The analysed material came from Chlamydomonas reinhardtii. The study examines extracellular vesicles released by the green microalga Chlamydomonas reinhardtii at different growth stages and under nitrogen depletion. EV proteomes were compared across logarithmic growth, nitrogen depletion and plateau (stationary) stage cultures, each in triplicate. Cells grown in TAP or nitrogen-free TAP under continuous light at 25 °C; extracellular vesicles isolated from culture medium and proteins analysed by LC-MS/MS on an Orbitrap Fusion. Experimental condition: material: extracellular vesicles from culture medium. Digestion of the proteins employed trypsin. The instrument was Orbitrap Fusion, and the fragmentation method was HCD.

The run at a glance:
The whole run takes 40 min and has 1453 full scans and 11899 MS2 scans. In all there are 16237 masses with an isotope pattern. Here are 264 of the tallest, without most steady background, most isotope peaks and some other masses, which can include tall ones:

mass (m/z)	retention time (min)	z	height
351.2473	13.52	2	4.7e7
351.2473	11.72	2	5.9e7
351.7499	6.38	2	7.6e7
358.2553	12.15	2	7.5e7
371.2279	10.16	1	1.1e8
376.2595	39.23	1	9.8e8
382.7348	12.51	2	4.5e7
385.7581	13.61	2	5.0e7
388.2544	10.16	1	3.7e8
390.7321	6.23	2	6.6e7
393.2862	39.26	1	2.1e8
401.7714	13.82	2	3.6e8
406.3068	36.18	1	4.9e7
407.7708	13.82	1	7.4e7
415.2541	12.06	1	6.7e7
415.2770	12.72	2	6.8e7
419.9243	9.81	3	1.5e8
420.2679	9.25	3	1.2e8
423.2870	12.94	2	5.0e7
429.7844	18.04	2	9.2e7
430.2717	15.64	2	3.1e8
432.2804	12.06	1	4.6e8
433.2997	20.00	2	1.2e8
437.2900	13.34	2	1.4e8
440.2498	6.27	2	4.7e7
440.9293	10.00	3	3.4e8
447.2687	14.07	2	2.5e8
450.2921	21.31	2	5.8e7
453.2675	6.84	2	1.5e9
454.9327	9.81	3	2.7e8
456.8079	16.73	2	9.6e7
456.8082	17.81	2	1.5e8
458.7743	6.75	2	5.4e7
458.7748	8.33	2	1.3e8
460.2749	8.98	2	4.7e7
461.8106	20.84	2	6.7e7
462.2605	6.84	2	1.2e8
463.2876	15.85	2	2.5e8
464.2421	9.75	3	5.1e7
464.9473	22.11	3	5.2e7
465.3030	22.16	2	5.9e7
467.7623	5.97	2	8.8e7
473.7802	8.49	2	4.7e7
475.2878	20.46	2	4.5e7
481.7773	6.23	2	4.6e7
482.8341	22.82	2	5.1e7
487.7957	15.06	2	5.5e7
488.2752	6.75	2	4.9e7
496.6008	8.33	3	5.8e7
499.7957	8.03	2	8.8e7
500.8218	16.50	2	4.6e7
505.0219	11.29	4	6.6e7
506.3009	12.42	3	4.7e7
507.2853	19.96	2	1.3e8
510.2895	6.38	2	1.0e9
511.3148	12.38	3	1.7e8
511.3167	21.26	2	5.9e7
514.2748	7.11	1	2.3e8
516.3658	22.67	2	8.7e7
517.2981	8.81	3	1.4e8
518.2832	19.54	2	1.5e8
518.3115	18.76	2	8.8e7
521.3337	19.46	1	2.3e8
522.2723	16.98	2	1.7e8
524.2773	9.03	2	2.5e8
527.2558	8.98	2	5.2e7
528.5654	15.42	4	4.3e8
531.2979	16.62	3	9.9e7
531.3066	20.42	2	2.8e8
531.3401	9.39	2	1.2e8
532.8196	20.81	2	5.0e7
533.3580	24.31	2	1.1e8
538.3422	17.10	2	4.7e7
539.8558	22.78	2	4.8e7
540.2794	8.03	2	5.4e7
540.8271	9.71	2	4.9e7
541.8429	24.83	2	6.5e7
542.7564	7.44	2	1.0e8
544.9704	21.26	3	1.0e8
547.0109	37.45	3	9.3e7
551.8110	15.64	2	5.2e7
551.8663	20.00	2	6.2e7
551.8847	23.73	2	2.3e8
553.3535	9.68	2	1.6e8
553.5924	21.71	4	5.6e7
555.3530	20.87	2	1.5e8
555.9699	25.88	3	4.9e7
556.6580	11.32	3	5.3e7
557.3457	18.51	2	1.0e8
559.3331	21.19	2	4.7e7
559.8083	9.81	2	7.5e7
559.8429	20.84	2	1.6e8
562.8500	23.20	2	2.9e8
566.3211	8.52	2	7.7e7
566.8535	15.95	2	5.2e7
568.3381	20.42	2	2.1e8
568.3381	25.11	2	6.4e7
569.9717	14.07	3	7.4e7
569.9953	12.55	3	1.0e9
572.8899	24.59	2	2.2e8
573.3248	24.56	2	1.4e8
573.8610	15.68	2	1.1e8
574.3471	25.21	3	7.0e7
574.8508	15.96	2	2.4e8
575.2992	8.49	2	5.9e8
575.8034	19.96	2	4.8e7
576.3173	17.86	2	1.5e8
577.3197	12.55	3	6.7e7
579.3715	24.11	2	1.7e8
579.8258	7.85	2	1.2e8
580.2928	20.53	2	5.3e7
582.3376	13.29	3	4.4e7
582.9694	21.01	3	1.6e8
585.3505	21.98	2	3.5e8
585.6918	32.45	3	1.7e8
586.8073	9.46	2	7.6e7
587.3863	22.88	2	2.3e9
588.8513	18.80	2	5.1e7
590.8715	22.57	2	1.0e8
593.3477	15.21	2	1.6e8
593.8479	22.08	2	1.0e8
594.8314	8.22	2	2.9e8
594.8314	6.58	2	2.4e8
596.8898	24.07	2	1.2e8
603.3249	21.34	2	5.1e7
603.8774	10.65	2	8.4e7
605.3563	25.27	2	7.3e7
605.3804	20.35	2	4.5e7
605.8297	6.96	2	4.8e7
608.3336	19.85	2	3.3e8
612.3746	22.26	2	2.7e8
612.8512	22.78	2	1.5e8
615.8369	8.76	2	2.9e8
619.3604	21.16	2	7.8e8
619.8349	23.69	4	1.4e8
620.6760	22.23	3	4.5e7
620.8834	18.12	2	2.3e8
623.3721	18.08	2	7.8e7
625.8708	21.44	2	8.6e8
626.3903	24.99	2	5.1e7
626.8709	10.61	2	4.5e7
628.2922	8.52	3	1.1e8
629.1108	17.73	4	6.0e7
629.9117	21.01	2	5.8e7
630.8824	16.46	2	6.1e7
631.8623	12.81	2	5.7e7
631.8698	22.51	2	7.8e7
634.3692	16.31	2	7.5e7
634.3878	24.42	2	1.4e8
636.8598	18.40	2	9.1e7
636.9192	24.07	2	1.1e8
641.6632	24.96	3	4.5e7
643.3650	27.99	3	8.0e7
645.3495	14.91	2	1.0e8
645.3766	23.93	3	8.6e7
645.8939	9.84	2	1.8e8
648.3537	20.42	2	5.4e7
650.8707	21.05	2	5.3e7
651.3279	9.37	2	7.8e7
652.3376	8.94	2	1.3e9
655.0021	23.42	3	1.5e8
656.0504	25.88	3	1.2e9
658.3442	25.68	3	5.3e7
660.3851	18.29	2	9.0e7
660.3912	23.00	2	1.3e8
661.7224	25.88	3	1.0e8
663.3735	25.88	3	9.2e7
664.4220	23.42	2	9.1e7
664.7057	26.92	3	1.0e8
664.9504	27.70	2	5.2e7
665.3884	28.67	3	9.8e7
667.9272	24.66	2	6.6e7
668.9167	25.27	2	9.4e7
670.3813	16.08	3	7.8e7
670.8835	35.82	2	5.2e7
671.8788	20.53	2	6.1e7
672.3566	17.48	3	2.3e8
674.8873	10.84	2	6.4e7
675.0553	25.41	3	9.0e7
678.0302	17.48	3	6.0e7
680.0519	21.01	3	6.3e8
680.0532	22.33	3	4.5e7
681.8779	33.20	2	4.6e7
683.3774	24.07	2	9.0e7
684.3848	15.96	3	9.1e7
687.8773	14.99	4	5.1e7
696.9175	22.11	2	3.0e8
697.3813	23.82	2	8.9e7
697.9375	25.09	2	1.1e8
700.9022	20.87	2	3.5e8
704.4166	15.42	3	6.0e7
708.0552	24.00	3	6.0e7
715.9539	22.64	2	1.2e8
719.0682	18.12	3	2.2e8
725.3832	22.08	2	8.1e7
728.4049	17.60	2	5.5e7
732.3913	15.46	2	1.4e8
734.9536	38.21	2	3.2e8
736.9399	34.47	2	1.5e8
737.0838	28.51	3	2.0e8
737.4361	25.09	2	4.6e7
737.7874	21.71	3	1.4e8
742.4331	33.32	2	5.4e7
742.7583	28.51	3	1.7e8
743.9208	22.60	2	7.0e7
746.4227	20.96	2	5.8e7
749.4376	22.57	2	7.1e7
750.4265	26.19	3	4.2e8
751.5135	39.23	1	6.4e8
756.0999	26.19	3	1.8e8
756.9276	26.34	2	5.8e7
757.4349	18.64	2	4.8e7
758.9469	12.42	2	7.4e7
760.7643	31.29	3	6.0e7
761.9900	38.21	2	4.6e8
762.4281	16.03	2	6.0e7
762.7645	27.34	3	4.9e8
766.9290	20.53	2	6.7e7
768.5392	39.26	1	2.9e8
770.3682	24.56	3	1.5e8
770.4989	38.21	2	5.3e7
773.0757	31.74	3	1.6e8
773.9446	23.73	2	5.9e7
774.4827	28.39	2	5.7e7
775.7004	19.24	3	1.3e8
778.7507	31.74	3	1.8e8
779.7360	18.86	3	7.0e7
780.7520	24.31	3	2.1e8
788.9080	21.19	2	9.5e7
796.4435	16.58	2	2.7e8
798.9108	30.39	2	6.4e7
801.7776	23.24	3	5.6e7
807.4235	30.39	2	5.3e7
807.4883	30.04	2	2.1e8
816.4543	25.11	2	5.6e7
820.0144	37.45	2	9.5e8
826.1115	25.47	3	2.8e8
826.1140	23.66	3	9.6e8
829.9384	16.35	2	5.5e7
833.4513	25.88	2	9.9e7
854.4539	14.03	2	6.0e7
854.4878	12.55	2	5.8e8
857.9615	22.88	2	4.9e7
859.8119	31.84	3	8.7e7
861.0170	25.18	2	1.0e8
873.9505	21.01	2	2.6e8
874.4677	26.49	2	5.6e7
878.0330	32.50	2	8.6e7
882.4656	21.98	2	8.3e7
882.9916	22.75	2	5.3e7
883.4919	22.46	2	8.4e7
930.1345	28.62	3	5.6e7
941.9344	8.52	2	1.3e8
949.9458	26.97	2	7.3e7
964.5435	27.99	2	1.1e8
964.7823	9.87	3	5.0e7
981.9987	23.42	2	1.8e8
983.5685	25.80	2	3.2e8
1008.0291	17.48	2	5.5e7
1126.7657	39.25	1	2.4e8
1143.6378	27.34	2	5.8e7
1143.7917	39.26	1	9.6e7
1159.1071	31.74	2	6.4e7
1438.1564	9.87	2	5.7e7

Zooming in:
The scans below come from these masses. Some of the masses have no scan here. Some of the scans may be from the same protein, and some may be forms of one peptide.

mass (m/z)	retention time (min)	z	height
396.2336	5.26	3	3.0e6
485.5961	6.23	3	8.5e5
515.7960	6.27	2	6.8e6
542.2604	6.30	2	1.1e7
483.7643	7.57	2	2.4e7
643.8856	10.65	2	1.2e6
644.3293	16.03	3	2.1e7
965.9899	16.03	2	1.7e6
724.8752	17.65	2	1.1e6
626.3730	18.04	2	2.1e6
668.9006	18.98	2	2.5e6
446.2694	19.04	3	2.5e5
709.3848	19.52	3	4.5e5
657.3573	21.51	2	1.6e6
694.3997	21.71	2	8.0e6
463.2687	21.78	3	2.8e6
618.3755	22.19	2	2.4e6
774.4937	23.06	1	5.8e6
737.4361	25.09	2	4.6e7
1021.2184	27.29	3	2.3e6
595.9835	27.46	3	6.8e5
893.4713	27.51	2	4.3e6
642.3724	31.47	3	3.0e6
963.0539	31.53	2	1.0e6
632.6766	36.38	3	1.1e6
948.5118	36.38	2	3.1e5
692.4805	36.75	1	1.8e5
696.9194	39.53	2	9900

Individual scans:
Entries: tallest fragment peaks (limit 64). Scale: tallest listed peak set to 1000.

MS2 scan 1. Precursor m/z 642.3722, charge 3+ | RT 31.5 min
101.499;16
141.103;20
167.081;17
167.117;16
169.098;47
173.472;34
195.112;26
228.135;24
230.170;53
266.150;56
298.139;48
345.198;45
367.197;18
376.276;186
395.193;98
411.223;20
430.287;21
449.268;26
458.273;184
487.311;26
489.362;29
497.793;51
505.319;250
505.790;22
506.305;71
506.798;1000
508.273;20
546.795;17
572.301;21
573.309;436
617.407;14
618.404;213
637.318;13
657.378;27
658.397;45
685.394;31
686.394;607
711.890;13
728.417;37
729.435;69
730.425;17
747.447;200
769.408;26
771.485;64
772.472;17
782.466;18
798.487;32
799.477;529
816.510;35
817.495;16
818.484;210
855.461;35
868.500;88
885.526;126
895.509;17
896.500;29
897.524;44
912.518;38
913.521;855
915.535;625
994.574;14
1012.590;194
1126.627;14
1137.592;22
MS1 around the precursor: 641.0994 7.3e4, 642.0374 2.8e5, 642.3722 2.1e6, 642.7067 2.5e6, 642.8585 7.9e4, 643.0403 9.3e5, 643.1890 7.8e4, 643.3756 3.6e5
Proposed sequence: [TMT6plex]-DIDLLNPPAELEK[TMT6plex], 99%
Peak annotations: y(1) 376.276, y(2) 505.319, y(3) 618.404, y(4) 747.447, y(5) 818.484, y(6) 915.535, y(7) 1012.590, y(7)²⁺ 506.798, y(8) 1126.627, b(1) 345.198, b(3) 573.309, b(4) 686.394, b(5) 799.477, b(6) 913.521, y(2)-H2O 487.311, y(4)-H2O 729.435, y(4)-NH3 730.425, y(6)-H2O 897.524, y(6)-H2O²⁺ 449.268, y(7)-H2O 994.574, y(7)-H2O²⁺ 497.793, b(6)-H2O 895.509, b(6)-NH3 896.500, a(2) 430.287, a(4) 658.397, a(5) 771.485, a(6) 885.526, PA-CO internal 141.103, PP-CO internal 167.117, PA internal 169.098, PP internal 195.112, LN internal 228.135, PPA internal 266.150, PAE internal 298.139, PPAE internal 395.193, PAEL internal 411.223, PPAELE internal 637.318, cleaved tag 230.170

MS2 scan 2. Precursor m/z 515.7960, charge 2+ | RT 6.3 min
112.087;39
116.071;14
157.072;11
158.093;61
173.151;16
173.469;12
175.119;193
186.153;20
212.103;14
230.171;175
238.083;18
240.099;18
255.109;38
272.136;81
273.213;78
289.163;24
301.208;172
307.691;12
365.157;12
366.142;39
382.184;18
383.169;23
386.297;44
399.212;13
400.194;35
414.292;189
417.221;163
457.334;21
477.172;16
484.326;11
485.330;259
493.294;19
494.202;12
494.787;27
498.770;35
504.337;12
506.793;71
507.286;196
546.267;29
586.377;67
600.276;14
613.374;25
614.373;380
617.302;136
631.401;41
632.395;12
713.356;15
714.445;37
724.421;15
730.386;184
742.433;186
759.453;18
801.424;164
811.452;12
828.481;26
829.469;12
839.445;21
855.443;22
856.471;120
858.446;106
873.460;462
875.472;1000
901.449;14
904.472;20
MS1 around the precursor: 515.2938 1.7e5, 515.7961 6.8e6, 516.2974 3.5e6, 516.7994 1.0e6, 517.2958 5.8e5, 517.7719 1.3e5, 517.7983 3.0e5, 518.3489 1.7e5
Proposed sequence: [TMT6plex]-AIAEQNR, 60%; else [TMT6plex]-ALAEQNR, 40%
Mass alone cannot separate the I and L versions.
Peak annotations, taking the likeliest candidate: y(1) 175.119, y(2) 289.163, y(3) 417.221, y(4) 546.267, y(5) 617.302, y(6) 730.386, b(1) 301.208, b(2) 414.292, b(3) 485.330, b(4) 614.373, b(5) 742.433, b(6) 856.471, y(1)-NH3 158.093, y(2)-NH3 272.136, y(3)-H2O 399.212, y(3)-NH3 400.194, y(5)-NH3 600.276, y(6)-NH3 713.356, b(5)-H2O 724.421, b(6)-NH3 839.445, a(1) 273.213, a(2) 386.297, a(3) 457.334, a(4) 586.377, a(6) 828.481, precursor-H2O²⁺ 506.793, precursor-NH3²⁺ 507.286, imm R-NH3 112.087, cleaved tag 230.171

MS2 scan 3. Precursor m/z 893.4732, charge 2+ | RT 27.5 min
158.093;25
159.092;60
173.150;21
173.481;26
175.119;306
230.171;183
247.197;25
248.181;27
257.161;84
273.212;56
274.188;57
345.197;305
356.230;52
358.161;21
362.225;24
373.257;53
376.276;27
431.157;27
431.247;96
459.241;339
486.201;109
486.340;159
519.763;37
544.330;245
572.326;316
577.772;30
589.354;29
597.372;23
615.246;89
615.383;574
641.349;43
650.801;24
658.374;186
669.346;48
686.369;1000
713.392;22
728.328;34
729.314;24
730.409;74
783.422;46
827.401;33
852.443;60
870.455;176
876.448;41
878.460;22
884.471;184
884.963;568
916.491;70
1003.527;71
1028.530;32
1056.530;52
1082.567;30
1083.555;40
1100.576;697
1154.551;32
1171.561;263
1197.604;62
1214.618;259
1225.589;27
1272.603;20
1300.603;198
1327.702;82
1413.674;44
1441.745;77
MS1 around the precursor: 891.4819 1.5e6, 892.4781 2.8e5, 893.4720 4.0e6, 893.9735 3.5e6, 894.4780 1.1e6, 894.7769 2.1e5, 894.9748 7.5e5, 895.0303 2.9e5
Proposed sequence: [TMT6plex]-DNLNPSWDEIVVR, 99%
Peak annotations: y(1) 175.119, y(2) 274.188, y(3) 373.257, y(4) 486.340, y(5) 615.383, y(6) 730.409, y(7) 916.491, y(8) 1003.527, y(9) 1100.576, y(10) 1214.618, y(11) 1327.702, y(12) 1441.745, b(1) 345.197, b(2) 459.241, b(3) 572.326, b(4) 686.369, b(5) 783.422, b(6) 870.455, b(7) 1056.530, b(8) 1171.561, b(9) 1300.603, b(10) 1413.674, y(1)-NH3 158.093, y(2)-NH3 257.161, y(3)-NH3 356.230, y(5)-H2O 597.372, y(9)-H2O 1082.567, y(9)-NH3 1083.555, b(4)-NH3 669.346, b(6)-H2O 852.443, a(2) 431.247, a(3) 544.330, a(4) 658.374, a(9) 1272.603, precursor-H2O²⁺ 884.471, precursor-NH3²⁺ 884.963, DEI internal 358.161, WDE internal 431.157, PSWD internal 486.201, PSWDE internal 615.246, PSWDEI internal 728.328, imm W 159.092, cleaved tag 230.171

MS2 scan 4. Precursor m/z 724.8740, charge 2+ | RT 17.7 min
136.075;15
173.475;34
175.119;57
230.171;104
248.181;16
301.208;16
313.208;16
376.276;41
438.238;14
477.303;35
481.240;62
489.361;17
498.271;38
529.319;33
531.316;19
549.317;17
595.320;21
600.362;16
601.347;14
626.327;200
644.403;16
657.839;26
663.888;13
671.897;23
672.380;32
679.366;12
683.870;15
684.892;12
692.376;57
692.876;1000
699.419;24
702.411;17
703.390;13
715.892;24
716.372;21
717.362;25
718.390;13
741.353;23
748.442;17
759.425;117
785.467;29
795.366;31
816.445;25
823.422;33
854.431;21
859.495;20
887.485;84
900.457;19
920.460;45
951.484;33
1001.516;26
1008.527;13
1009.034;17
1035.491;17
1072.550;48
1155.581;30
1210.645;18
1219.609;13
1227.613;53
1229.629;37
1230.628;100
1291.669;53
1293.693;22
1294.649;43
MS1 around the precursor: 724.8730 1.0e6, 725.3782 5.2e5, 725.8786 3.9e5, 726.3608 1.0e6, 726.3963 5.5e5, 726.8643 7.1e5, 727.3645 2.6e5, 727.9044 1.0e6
Proposed sequence: [TMT6plex]-M[Oxidation]AFLDGAPPER, 99%
Peak annotations: y(1) 175.119, y(4) 498.271, y(6) 626.327, y(7) 741.353, y(8) 854.431, y(9) 1001.516, y(10) 1072.550, b(3) 595.320, b(5) 823.422, b(7) 951.484, y(4)-NH3 481.240, b(3)-CH4SO 531.316, b(4)-CH4SO 644.403, b(5)-CH4SO 759.425, b(6)-CH4SO 816.445, b(7)-CH4SO 887.485, precursor-CH4SO²⁺ 692.876, precursor-NH3²⁺ 716.372, cleaved tag 230.171

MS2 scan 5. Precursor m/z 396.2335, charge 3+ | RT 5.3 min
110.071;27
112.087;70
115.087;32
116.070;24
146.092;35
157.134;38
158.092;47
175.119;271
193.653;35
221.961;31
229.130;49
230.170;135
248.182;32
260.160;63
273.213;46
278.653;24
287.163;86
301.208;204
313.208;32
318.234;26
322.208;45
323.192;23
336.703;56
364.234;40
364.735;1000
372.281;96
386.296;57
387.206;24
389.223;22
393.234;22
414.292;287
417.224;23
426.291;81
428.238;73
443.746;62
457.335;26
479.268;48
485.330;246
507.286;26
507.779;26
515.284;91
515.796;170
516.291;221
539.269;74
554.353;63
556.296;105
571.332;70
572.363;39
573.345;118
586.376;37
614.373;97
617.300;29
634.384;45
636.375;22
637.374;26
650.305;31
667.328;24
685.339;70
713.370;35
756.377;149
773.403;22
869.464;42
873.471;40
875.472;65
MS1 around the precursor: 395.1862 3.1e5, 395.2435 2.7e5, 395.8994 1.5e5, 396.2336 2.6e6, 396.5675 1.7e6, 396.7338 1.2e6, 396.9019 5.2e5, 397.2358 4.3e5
Proposed sequence: [TMT6plex]-AIAEQNRR, 65%; else [TMT6plex]-ALAEQNRR, 20%; else anything else, 15%
Mass alone cannot separate the I and L versions.
Peak annotations, taking the likeliest candidate: y(1) 175.119, y(4)²⁺ 287.163, y(6) 773.403, y(6)²⁺ 387.206, y(7)²⁺ 443.746, b(1) 301.208, b(2) 414.292, b(3) 485.330, b(4) 614.373, y(1)-NH3 158.092, y(2)-H2O 313.208, y(3)-NH3 428.238, y(4)-NH3 556.296, y(4)-NH3²⁺ 278.653, y(5)-NH3 685.339, y(6)-NH3 756.377, y(7)-NH3 869.464, a(1) 273.213, a(2) 386.296, a(3) 457.335, a(4) 586.376, imm R-NH3 112.087, cleaved tag 230.170

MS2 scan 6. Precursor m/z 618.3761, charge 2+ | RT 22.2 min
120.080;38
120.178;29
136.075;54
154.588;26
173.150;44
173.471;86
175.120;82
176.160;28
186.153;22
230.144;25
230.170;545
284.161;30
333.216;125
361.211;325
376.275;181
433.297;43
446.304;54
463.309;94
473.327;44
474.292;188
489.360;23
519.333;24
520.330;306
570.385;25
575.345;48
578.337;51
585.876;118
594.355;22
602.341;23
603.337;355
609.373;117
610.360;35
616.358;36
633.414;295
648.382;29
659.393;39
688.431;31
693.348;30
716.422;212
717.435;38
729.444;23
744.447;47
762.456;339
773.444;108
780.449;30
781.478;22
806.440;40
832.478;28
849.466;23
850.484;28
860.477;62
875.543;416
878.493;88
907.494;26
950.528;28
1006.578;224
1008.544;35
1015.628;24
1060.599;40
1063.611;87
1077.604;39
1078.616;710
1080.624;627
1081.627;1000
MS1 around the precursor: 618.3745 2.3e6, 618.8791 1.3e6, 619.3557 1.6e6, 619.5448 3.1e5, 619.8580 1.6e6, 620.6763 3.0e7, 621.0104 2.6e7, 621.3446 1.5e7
Proposed sequence: [TMT6plex]-MIELGSK[TMT6plex], 99%
Peak annotations: y(1) 376.275, y(2) 463.309, y(3) 520.330, y(4) 633.414, y(5) 762.456, y(6) 875.543, b(1) 361.211, b(2) 474.292, b(3) 603.337, b(4) 716.422, b(5) 773.444, b(6) 860.477, y(5)-H2O 744.447, a(1) 333.216, a(2) 446.304, a(3) 575.345, a(4) 688.431, a(6) 832.478, precursor-H2O²⁺ 609.373, cleaved tag 230.170

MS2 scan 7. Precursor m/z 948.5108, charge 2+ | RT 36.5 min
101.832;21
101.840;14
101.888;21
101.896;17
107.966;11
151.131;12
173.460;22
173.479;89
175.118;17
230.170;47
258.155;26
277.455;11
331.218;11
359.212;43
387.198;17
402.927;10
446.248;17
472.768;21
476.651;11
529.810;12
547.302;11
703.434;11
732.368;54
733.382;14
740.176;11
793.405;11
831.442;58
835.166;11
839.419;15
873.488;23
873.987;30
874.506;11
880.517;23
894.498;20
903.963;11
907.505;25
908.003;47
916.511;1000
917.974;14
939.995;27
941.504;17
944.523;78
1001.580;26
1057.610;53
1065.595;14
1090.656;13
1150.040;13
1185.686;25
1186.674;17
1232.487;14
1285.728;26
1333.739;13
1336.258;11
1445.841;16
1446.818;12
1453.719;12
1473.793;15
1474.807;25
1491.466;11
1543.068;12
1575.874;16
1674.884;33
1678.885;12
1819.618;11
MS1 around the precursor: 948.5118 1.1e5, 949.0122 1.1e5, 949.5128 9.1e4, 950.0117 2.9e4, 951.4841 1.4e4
Proposed sequence: [TMT6plex]-ESTGQVLLQFLEM[Oxidation]R, 99%
Peak annotations: y(1) 175.118, y(6) 839.419, y(8) 1065.595, b(1) 359.212, b(2) 446.248, b(3) 547.302, b(5) 732.368, b(6) 831.442, b(7) 944.523, b(8) 1057.610, b(9) 1185.686, b(11) 1445.841, y(2)-CH4SO 258.155, y(3)-CH4SO 387.198, y(8)-CH4SO 1001.580, y(11)-CH4SO 1285.728, a(1) 331.218, precursor-CH4SO²⁺ 916.511, precursor-NH3²⁺ 939.995, cleaved tag 230.170

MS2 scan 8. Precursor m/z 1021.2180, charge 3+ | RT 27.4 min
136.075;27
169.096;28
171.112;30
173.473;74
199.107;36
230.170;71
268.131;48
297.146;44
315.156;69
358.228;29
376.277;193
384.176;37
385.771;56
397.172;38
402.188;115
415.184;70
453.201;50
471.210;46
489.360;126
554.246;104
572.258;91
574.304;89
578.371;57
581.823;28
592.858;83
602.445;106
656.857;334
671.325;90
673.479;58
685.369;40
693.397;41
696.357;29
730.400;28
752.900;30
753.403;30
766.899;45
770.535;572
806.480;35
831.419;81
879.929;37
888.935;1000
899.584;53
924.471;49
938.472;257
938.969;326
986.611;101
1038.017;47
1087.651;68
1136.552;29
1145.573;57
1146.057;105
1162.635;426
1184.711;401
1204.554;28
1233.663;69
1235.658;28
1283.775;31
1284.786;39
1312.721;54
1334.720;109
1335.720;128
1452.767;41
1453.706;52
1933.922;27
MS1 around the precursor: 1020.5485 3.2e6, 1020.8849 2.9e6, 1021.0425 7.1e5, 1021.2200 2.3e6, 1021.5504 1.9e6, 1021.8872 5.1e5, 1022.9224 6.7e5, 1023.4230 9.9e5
Proposed sequence: [TMT6plex]-QTDRPAVSIDGYEDVPTSEPALLK[TMT6plex] selected as M+2, 99%
Peak annotations: y(1) 376.277, y(2) 489.360, y(3) 602.445, y(4) 673.479, y(5) 770.535, y(5)²⁺ 385.771, y(6) 899.584, y(7) 986.611, y(8) 1087.651, y(9) 1184.711, y(9)²⁺ 592.858, y(10) 1283.775, b(1) 358.228, b(3) 574.304, b(4) 730.400, b(10)²⁺ 656.857, b(11)²⁺ 685.369, b(12)²⁺ 766.899, b(13)²⁺ 831.419, b(14)²⁺ 888.935, b(15)²⁺ 938.472, b(14)-H2O²⁺ 879.929, b(19)-H2O²⁺ 1136.552, PA internal 169.096, AV internal 171.112, PT internal 199.107, PTSE internal 415.184, imm Y 136.075, cleaved tag 230.170, b(15)²⁺ iso1 938.969, y(10) iso1 1284.786

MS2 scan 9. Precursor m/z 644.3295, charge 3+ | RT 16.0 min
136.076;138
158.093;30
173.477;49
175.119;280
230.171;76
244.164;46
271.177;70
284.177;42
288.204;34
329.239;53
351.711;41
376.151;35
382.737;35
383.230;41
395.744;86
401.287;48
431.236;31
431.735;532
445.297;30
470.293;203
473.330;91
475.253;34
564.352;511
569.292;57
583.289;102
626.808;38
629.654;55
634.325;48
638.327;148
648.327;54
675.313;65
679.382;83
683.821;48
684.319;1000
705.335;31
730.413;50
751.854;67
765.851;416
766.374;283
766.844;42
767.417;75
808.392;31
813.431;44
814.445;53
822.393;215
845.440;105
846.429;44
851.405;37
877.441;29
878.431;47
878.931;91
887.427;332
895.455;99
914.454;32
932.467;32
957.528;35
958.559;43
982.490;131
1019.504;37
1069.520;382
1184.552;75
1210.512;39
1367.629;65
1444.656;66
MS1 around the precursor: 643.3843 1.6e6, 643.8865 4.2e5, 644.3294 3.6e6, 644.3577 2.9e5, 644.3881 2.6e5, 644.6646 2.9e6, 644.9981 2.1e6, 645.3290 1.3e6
Proposed sequence: [TMT6plex]-TRPYDSSESDYLIR, 99%
Peak annotations: y(1) 175.119, y(2) 288.204, y(3) 401.287, y(4) 564.352, y(5) 679.382, y(7) 895.455, y(8) 982.490, y(9) 1069.520, y(10) 1184.552, y(12) 1444.656, b(2)²⁺ 244.164, b(5)²⁺ 431.735, b(6)²⁺ 475.253, b(8)²⁺ 583.289, b(9)²⁺ 626.808, b(10) 1367.629, b(10)²⁺ 684.319, b(11)²⁺ 765.851, b(12)²⁺ 822.393, b(13)²⁺ 878.931, y(1)-NH3 158.093, y(2)-NH3 271.177, y(7)-H2O 877.441, y(7)-NH3 878.431, b(2)-NH3 470.293, b(3)-NH3²⁺ 284.177, b(4)-NH3 730.413, b(5)-NH3 845.440, b(6)-NH3 932.467, b(7)-NH3 1019.504, b(10)-H2O²⁺ 675.313, precursor-H2O³⁺ 638.327, PYD internal 376.151, imm Y 136.076, cleaved tag 230.171

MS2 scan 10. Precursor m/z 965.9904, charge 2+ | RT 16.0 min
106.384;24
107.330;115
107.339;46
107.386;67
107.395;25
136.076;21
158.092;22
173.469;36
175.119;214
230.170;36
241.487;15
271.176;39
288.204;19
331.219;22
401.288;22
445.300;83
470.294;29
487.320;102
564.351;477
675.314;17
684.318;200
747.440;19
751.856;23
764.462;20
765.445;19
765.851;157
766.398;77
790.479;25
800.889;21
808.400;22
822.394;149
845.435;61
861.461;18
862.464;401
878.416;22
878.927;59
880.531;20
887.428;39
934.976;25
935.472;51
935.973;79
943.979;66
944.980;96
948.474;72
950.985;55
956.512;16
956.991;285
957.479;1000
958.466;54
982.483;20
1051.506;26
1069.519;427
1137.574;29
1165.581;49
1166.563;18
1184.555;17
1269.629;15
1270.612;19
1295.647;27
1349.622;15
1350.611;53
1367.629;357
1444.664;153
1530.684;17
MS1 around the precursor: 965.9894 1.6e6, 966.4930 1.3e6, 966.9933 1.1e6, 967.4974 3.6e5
The same neutral mass as scan 9, in a different charge state and at about the same time. The peaks in common include that scan's y(1), y(2), y(3), y(4), y(8), y(9), y(10) and y(12).
Proposed sequence: [TMT6plex]-TRPYDSSESDYLIR, 99%
Peak annotations: y(1) 175.119, y(2) 288.204, y(3) 401.288, y(4) 564.351, y(8) 982.483, y(9) 1069.519, y(10) 1184.555, y(12) 1444.664, y(13)²⁺ 800.889, b(1) 331.219, b(2) 487.320, b(4) 747.440, b(5) 862.464, b(8) 1165.581, b(10) 1367.629, b(10)²⁺ 684.318, b(11) 1530.684, b(11)²⁺ 765.851, b(12)²⁺ 822.394, y(1)-NH3 158.092, y(2)-NH3 271.176, y(9)-H2O 1051.506, b(2)-NH3 470.294, b(5)-NH3 845.435, b(10)-H2O 1349.622, b(10)-NH3 1350.611, b(10)-H2O²⁺ 675.314, a(8) 1137.574, precursor-H2O²⁺ 956.991, precursor-NH3²⁺ 957.479, imm Y 136.076, cleaved tag 230.170

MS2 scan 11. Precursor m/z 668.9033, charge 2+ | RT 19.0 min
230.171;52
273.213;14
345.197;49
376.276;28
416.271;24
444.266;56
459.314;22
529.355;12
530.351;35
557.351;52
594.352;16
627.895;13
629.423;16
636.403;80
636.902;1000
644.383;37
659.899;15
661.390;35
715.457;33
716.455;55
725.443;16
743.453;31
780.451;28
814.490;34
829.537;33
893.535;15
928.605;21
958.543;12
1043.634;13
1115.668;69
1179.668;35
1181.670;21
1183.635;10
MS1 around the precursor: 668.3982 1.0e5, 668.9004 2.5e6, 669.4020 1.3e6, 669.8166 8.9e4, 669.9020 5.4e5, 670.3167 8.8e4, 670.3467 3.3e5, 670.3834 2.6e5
Proposed sequence: [TMT6plex]-DVISVAM[Oxidation]K[TMT6plex], 99%
Peak annotations: y(1) 376.276, y(3) 594.352, y(5) 780.451, y(6) 893.535, b(1) 345.197, b(2) 444.266, b(3) 557.351, b(4) 644.383, b(5) 743.453, b(6) 814.490, y(2)-CH4SO 459.314, y(3)-CH4SO 530.351, y(4)-CH4SO 629.423, y(5)-CH4SO 716.455, y(6)-CH4SO 829.537, y(7)-CH4SO 928.605, b(5)-H2O 725.443, a(2) 416.271, a(3) 529.355, a(5) 715.457, precursor-CH4SO²⁺ 636.902, precursor-H2O²⁺ 659.899, cleaved tag 230.171

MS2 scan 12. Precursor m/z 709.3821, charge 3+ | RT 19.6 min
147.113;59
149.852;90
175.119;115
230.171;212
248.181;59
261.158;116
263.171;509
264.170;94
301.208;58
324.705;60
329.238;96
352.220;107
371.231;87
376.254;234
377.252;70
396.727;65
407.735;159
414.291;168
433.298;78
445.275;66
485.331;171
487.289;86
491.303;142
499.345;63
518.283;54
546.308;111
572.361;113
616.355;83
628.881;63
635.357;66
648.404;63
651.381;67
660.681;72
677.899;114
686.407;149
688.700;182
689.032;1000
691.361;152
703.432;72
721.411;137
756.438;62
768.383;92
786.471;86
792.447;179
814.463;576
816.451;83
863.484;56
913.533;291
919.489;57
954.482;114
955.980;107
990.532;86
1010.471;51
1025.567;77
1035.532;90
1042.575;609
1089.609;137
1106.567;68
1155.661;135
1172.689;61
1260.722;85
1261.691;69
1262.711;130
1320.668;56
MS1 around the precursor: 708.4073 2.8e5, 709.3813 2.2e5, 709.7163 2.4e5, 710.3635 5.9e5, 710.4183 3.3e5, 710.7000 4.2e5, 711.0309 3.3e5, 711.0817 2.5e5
Proposed sequence: [TMT6plex]-LAPHIQQVDMESN[Deamidated]GK[TMT6plex], 60%; else anything else, 40%
Peak annotations: y(2) 433.298, y(4) 635.357, y(7) 1010.471, b(2) 414.291, b(4) 648.404, b(4)²⁺ 324.705, b(6)²⁺ 445.275, b(9)²⁺ 616.355, cleaved tag 230.171

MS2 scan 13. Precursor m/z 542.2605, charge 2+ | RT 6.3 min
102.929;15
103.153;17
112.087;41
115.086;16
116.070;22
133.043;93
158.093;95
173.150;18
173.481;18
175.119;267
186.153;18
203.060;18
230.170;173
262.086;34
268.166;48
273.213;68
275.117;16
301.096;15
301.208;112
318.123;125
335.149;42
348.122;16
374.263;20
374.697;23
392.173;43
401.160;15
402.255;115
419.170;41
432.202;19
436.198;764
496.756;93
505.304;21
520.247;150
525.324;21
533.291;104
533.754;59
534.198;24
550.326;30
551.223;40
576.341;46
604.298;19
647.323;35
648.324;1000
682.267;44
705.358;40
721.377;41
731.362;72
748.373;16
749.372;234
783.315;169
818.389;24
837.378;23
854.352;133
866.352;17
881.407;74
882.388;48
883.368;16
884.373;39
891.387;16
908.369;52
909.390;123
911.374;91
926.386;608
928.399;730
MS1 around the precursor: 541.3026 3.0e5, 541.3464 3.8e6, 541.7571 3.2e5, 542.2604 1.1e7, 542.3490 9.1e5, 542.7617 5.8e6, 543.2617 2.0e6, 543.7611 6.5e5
Proposed sequence: [TMT6plex]-ATMDTC[Carbamidomethyl]R, 99%
Peak annotations: y(1) 175.119, y(2) 335.149, y(3) 436.198, y(4) 551.223, y(5) 682.267, y(6) 783.315, b(1) 301.208, b(2) 402.255, b(3) 533.291, b(4) 648.324, b(5) 749.372, b(6) 909.390, y(1)-NH3 158.093, y(2)-NH3 318.123, y(3)-NH3 419.170, y(4)-NH3 534.198, b(5)-H2O 731.362, b(6)-H2O 891.387, a(1) 273.213, a(2) 374.263, a(3) 505.304, a(5) 721.377, a(6) 881.407, precursor-NH3²⁺ 533.754, TC[Carbamidomethyl] internal 262.086, TMD internal 348.122, imm R-NH3 112.087, imm C(cam) 133.043, cleaved tag 230.170

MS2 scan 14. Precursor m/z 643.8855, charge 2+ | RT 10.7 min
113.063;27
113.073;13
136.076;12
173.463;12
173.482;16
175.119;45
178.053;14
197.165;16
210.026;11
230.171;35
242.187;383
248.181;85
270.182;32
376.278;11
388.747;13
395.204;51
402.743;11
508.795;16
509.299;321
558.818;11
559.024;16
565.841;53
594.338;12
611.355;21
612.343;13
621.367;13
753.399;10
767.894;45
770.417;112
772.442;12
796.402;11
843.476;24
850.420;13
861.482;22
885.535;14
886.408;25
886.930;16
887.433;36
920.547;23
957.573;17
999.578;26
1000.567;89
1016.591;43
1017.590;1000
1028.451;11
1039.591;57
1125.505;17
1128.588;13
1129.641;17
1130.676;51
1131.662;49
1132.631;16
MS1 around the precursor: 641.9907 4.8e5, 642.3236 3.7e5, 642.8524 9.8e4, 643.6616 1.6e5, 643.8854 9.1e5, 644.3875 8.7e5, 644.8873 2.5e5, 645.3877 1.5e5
Proposed sequence: no reliable match

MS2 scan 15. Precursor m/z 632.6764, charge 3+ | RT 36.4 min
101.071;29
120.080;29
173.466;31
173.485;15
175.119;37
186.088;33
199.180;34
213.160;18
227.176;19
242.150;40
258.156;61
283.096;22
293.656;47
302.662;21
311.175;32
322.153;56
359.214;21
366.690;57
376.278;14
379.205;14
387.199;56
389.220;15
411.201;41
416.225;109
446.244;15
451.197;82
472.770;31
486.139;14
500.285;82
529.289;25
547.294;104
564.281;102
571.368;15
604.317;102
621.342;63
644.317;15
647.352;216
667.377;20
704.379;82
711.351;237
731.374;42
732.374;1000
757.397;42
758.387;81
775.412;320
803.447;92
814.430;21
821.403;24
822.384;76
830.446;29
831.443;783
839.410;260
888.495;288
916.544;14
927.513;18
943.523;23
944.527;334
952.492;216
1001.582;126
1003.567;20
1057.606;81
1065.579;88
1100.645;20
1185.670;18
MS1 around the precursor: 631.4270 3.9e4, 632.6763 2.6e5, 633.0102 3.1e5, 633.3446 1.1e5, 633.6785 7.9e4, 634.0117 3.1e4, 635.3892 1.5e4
Same neutral mass as scan 7, at another charge and at about the same time. The peaks in common include that scan's b(5), b(6), b(7), b(8), b(9), y(1), y(6) and y(8).
Proposed sequence: [TMT6plex]-ESTGQVLLQFLEM[Oxidation]R, 99%
Peak annotations: y(1) 175.119, y(2) 322.153, y(3) 451.197, y(4) 564.281, y(5) 711.351, y(6) 839.410, y(7) 952.492, y(8) 1065.579, b(1) 359.214, b(2) 446.244, b(3) 547.294, b(4) 604.317, b(5) 732.374, b(6) 831.443, b(7) 944.527, b(8) 1057.606, b(9) 1185.670, y(2)-CH4SO 258.156, y(3)-CH4SO 387.199, y(4)-CH4SO 500.285, y(5)-CH4SO 647.352, y(6)-CH4SO 775.412, y(6)-H2O 821.403, y(6)-NH3 822.384, y(6)-H2O²⁺ 411.201, y(7)-CH4SO 888.495, y(8)-CH4SO 1001.582, y(9)-CH4SO 1100.645, a(5) 704.379, a(6) 803.447, GQ internal 186.088, LL-CO internal 199.180, VL internal 213.160, LL internal 227.176, LQ internal 242.150, LQF internal 389.220, imm Q 101.071, imm F 120.080

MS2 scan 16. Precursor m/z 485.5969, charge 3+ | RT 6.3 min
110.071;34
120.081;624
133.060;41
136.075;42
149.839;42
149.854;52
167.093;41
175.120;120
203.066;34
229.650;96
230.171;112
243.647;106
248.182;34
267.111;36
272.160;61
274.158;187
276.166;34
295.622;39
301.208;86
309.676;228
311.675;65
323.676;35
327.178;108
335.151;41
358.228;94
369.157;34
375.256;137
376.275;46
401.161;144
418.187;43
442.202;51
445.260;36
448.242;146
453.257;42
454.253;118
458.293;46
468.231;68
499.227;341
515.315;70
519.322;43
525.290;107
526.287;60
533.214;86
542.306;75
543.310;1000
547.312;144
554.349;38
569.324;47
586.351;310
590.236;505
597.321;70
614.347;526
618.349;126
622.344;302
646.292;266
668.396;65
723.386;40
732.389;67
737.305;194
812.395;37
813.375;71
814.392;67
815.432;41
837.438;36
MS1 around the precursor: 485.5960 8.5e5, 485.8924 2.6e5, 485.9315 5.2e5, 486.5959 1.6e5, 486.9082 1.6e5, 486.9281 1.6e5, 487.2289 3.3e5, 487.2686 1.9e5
Proposed sequence: [TMT6plex]-AM[Oxidation]VANTPAAHAR, 99%
Peak annotations: y(1) 175.120, y(4) 454.253, y(5) 525.290, y(6) 622.344, y(6)²⁺ 311.675, y(7) 723.386, y(8) 837.438, b(1) 301.208, b(2) 448.242, b(3) 547.312, b(4) 618.349, b(5) 732.389, b(4)-CH4SO 554.349, b(5)-CH4SO 668.396, b(6)-H2O 815.432, a(3) 519.322, imm H 110.071, cleaved tag 230.171

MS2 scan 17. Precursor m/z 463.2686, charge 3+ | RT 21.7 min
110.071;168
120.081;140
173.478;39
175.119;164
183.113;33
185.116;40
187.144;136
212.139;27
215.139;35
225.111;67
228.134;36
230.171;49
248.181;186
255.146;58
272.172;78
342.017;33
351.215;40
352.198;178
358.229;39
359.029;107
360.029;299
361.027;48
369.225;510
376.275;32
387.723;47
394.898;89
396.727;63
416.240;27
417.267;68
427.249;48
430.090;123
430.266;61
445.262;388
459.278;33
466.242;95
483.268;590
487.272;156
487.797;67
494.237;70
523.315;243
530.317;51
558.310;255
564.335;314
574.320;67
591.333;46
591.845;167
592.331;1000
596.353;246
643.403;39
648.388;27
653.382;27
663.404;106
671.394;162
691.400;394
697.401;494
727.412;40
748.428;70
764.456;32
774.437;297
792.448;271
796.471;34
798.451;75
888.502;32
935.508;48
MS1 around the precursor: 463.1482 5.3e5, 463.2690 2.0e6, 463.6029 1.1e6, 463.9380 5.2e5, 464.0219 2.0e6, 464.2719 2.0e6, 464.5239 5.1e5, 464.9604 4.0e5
Proposed sequence: [TMT6plex]-AGSFVTLNPPR, 99%
Peak annotations: y(1) 175.119, y(2) 272.172, y(3) 369.225, y(3)²⁺ 185.116, y(4) 483.268, y(5) 596.353, y(6) 697.401, y(7) 796.471, b(2) 358.229, b(3) 445.262, b(4) 592.331, b(5) 691.400, b(6) 792.448, y(2)-NH3 255.146, y(3)-H2O 351.215, y(3)-NH3 352.198, y(4)-NH3 466.242, b(3)-H2O 427.249, b(4)-H2O 574.320, b(6)-H2O 774.437, a(3) 417.267, a(4) 564.335, a(5) 663.404, a(6) 764.456, TL-CO internal 187.144, TL internal 215.139, LN internal 228.134, imm F 120.081, cleaved tag 230.171

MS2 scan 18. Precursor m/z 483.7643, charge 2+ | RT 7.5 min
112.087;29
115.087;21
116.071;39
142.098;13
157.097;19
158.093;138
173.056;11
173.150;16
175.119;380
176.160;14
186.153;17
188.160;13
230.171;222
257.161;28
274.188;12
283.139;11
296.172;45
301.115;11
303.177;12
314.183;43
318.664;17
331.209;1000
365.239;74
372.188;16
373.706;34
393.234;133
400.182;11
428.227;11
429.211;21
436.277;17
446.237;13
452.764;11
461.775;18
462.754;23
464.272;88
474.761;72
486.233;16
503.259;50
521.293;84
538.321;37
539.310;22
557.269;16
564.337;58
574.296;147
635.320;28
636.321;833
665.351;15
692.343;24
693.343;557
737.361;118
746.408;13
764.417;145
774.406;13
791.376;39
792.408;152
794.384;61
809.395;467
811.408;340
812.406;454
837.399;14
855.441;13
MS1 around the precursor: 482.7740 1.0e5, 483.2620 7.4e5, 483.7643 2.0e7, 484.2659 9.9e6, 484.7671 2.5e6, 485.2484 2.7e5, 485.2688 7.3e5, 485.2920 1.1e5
Proposed sequence: [TMT6plex]-YAGDGVR, 99%
Peak annotations: y(1) 175.119, y(2) 274.188, y(3) 331.209, y(4) 446.237, y(5) 503.259, y(6) 574.296, b(1) 393.234, b(2) 464.272, b(3) 521.293, b(4) 636.321, b(5) 693.343, b(6) 792.408, y(1)-NH3 158.093, y(2)-NH3 257.161, y(3)-NH3 314.183, y(4)-H2O 428.227, y(4)-NH3 429.211, y(5)-NH3 486.233, y(6)-NH3 557.269, b(6)-H2O 774.406, a(1) 365.239, a(2) 436.277, a(5) 665.351, a(6) 764.417, precursor-H2O²⁺ 474.761, GV internal 157.097, GD internal 173.056, AGDG internal 301.115, imm R-NH3 112.087, cleaved tag 230.171

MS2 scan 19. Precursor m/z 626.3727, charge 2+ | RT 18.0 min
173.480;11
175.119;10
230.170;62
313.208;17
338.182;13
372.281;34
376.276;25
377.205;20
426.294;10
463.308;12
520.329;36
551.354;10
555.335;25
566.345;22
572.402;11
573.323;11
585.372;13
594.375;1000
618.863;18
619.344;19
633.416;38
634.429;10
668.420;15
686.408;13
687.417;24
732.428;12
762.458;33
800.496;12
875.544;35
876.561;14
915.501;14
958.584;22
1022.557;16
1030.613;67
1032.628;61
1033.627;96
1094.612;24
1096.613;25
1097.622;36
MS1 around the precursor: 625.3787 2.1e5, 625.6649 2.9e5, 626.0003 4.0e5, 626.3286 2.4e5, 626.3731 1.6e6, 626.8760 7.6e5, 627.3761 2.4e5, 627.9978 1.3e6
Relative to scan 6, this peptide measures about 15.99 Da heavier. The peaks in common include that scan's y(1), y(2), y(3), y(4), y(5) and y(6). Moved by the same mass: scan 6's b(1) to 377.205, b(3) to 619.344, b(4) to 732.428.
Proposed sequence: [TMT6plex]-M[Oxidation]IELGSK[TMT6plex], 90%
Peak annotations: y(1) 376.276, y(2) 463.308, y(3) 520.329, y(4) 633.416, y(5) 762.458, y(6) 875.544, b(1) 377.205, b(3) 619.344, b(4) 732.428, b(2)-CH4SO 426.294, b(3)-CH4SO 555.335, b(4)-CH4SO 668.420, precursor-CH4SO²⁺ 594.375, cleaved tag 230.170

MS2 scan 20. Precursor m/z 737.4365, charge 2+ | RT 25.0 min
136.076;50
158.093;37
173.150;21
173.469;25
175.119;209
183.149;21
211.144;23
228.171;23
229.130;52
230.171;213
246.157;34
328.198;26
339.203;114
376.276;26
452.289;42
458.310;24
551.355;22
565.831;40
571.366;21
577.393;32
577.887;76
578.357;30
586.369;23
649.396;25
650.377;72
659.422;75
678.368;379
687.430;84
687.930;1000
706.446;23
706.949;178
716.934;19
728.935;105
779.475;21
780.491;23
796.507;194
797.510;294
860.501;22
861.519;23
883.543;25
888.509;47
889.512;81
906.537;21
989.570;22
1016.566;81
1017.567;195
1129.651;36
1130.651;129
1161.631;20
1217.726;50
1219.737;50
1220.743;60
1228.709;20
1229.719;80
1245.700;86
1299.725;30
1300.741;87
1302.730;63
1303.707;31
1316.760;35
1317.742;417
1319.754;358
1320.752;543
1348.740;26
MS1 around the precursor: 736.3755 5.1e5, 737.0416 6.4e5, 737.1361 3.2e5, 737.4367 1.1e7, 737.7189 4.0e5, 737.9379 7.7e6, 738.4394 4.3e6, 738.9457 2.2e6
Proposed sequence: unknown

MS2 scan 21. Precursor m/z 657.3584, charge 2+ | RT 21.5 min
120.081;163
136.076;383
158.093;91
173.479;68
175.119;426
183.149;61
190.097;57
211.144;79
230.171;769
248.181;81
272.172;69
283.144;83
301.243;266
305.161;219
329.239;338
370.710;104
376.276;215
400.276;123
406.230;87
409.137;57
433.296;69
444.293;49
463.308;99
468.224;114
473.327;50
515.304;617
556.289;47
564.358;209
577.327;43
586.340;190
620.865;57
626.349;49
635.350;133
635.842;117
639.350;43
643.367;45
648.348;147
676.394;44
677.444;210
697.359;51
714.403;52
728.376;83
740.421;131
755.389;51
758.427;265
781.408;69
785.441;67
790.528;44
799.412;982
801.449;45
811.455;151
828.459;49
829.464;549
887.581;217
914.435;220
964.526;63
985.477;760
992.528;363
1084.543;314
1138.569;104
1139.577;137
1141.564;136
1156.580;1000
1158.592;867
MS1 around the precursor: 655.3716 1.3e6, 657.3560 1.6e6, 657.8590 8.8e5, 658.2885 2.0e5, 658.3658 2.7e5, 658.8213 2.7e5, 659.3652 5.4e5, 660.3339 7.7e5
Proposed sequence: [TMT6plex]-VADAATAYFR, 99%
Peak annotations: y(1) 175.119, y(4) 556.289, y(6) 728.376, y(7) 799.412, y(8) 914.435, y(9) 985.477, b(1) 329.239, b(2) 400.276, b(3) 515.304, b(4) 586.340, b(6) 758.427, b(7) 829.464, b(8) 992.528, y(1)-NH3 158.093, y(2)-NH3 305.161, y(3)-NH3 468.224, y(7)-H2O 781.408, b(6)-H2O 740.421, b(7)-H2O 811.455, a(1) 301.243, precursor-H2O²⁺ 648.348, imm F 120.081, imm Y 136.076, cleaved tag 230.171

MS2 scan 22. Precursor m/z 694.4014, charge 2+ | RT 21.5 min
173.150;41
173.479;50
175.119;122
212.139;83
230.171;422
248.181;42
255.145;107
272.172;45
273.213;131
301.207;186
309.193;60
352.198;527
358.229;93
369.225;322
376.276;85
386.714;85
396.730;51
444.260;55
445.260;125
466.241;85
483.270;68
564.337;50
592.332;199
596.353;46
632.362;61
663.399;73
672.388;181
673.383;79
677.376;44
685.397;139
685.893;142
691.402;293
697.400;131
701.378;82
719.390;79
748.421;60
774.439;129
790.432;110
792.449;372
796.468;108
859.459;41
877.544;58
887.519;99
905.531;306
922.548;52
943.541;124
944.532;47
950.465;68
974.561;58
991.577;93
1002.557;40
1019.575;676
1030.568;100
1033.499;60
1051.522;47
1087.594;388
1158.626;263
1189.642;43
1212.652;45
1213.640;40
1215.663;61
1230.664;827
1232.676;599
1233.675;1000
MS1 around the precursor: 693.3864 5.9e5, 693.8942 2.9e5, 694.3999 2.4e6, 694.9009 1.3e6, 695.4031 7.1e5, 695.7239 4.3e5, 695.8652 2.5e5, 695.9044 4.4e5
The same neutral mass as scan 17, in a different charge state and at about the same time. Shared peaks include that scan's b(6), y(1), y(2), y(3), y(4), y(5), y(6) and y(7).
Proposed sequence: [TMT6plex]-AGSFVTLNPPR, 99%
Peak annotations: y(1) 175.119, y(2) 272.172, y(3) 369.225, y(4) 483.270, y(5) 596.353, y(6) 697.400, y(7) 796.468, y(8) 943.541, y(9) 1030.568, y(10) 1087.594, b(1) 301.207, b(2) 358.229, b(3) 445.260, b(4) 592.332, b(5) 691.402, b(6) 792.449, b(7) 905.531, b(8) 1019.575, y(2)-NH3 255.145, y(3)-NH3 352.198, y(4)-NH3 466.241, b(5)-H2O 673.383, b(6)-H2O 774.439, b(7)-H2O 887.519, b(8)-NH3 1002.557, a(1) 273.213, a(4) 564.337, a(5) 663.399, a(8) 991.577, precursor-H2O²⁺ 685.397, precursor-NH3²⁺ 685.893, cleaved tag 230.171

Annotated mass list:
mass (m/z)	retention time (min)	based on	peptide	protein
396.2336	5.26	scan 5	[TMT6plex]-AIAEQNRR (I or L uncertain)	Granulins domain-containing protein (A8I5R9)
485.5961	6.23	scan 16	[TMT6plex]-AM[Oxidation]VANTPAAHAR	Granulins domain-containing protein (A8I5R9)
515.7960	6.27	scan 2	[TMT6plex]-AIAEQNR (I or L uncertain)	Granulins domain-containing protein (A8I5R9)
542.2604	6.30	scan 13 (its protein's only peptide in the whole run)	[TMT6plex]-ATMDTC[Carbamidomethyl]R	YHYH domain-containing protein (A0A2K3DA91) (rests on one peptide)
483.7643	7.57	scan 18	[TMT6plex]-YAGDGVR	C2 domain-containing protein (A0A2K3DX01)
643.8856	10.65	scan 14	not assigned	-
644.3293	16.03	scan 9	[TMT6plex]-TRPYDSSESDYLIR	rps4
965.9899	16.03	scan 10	[TMT6plex]-TRPYDSSESDYLIR	rps4
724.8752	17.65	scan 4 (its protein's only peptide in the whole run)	[TMT6plex]-M[Oxidation]AFLDGAPPER	PDS (rests on one peptide)
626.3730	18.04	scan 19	[TMT6plex]-M[Oxidation]IELGSK[TMT6plex]	C2 domain-containing protein (A0A2K3DX01)
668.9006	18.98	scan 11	[TMT6plex]-DVISVAM[Oxidation]K[TMT6plex]	rps4
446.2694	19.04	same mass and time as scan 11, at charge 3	[TMT6plex]-DVISVAM[Oxidation]K[TMT6plex]	rps4
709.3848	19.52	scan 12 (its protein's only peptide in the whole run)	[TMT6plex]-LAPHIQQVDMESN[Deamidated]GK[TMT6plex] (uncertain)	Glucose-6-phosphate isomerase (A8IE23), if the peptide is right (rests on one peptide)
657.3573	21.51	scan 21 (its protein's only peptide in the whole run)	[TMT6plex]-VADAATAYFR	Acid phosphatase (A0A2K3CUN8) (rests on one peptide)
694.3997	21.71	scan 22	[TMT6plex]-AGSFVTLNPPR	C2 domain-containing protein (A0A2K3DX01)
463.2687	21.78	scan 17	[TMT6plex]-AGSFVTLNPPR	C2 domain-containing protein (A0A2K3DX01)
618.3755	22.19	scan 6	[TMT6plex]-MIELGSK[TMT6plex]	C2 domain-containing protein (A0A2K3DX01)
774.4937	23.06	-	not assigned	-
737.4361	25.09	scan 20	not assigned	-
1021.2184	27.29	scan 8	[TMT6plex]-QTDRPAVSIDGYEDVPTSEPALLK[TMT6plex] selected as M+2	Granulins domain-containing protein (A8I5R9)
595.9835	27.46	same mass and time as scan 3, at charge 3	[TMT6plex]-DNLNPSWDEIVVR	C2 domain-containing protein (A0A2K3DX01)
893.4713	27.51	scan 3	[TMT6plex]-DNLNPSWDEIVVR	C2 domain-containing protein (A0A2K3DX01)
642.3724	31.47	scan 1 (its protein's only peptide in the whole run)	[TMT6plex]-DIDLLNPPAELEK[TMT6plex]	RPS27 (rests on one peptide)
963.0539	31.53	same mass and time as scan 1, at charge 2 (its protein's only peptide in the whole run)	[TMT6plex]-DIDLLNPPAELEK[TMT6plex]	RPS27 (rests on one peptide)
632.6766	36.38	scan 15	[TMT6plex]-ESTGQVLLQFLEM[Oxidation]R	rps4
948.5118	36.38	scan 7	[TMT6plex]-ESTGQVLLQFLEM[Oxidation]R	rps4
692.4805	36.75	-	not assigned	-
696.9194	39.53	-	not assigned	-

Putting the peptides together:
- Scans 2, 5, 8 and 16: 4 peptides of Granulins domain-containing protein (CHLRE_05g247851v5, A8I5R9). These scans cover residues 71-78, 237-260 and 438-449 of its 498 residues.
- Scans 3, 6, 17, 18, 19 and 22: 4 peptides of C2 domain-containing protein (CHLRE_03g170150v5, A0A2K3DX01). These scans cover residues 143-155, 194-211 and 444-450 of its 645 residues.
- Scans 7, 9, 10, 11 and 15: 3 peptides of Small ribosomal subunit protein uS4c (rps4, P48270). These scans cover residues 55-68, 98-111 and 155-162 of its 257 residues.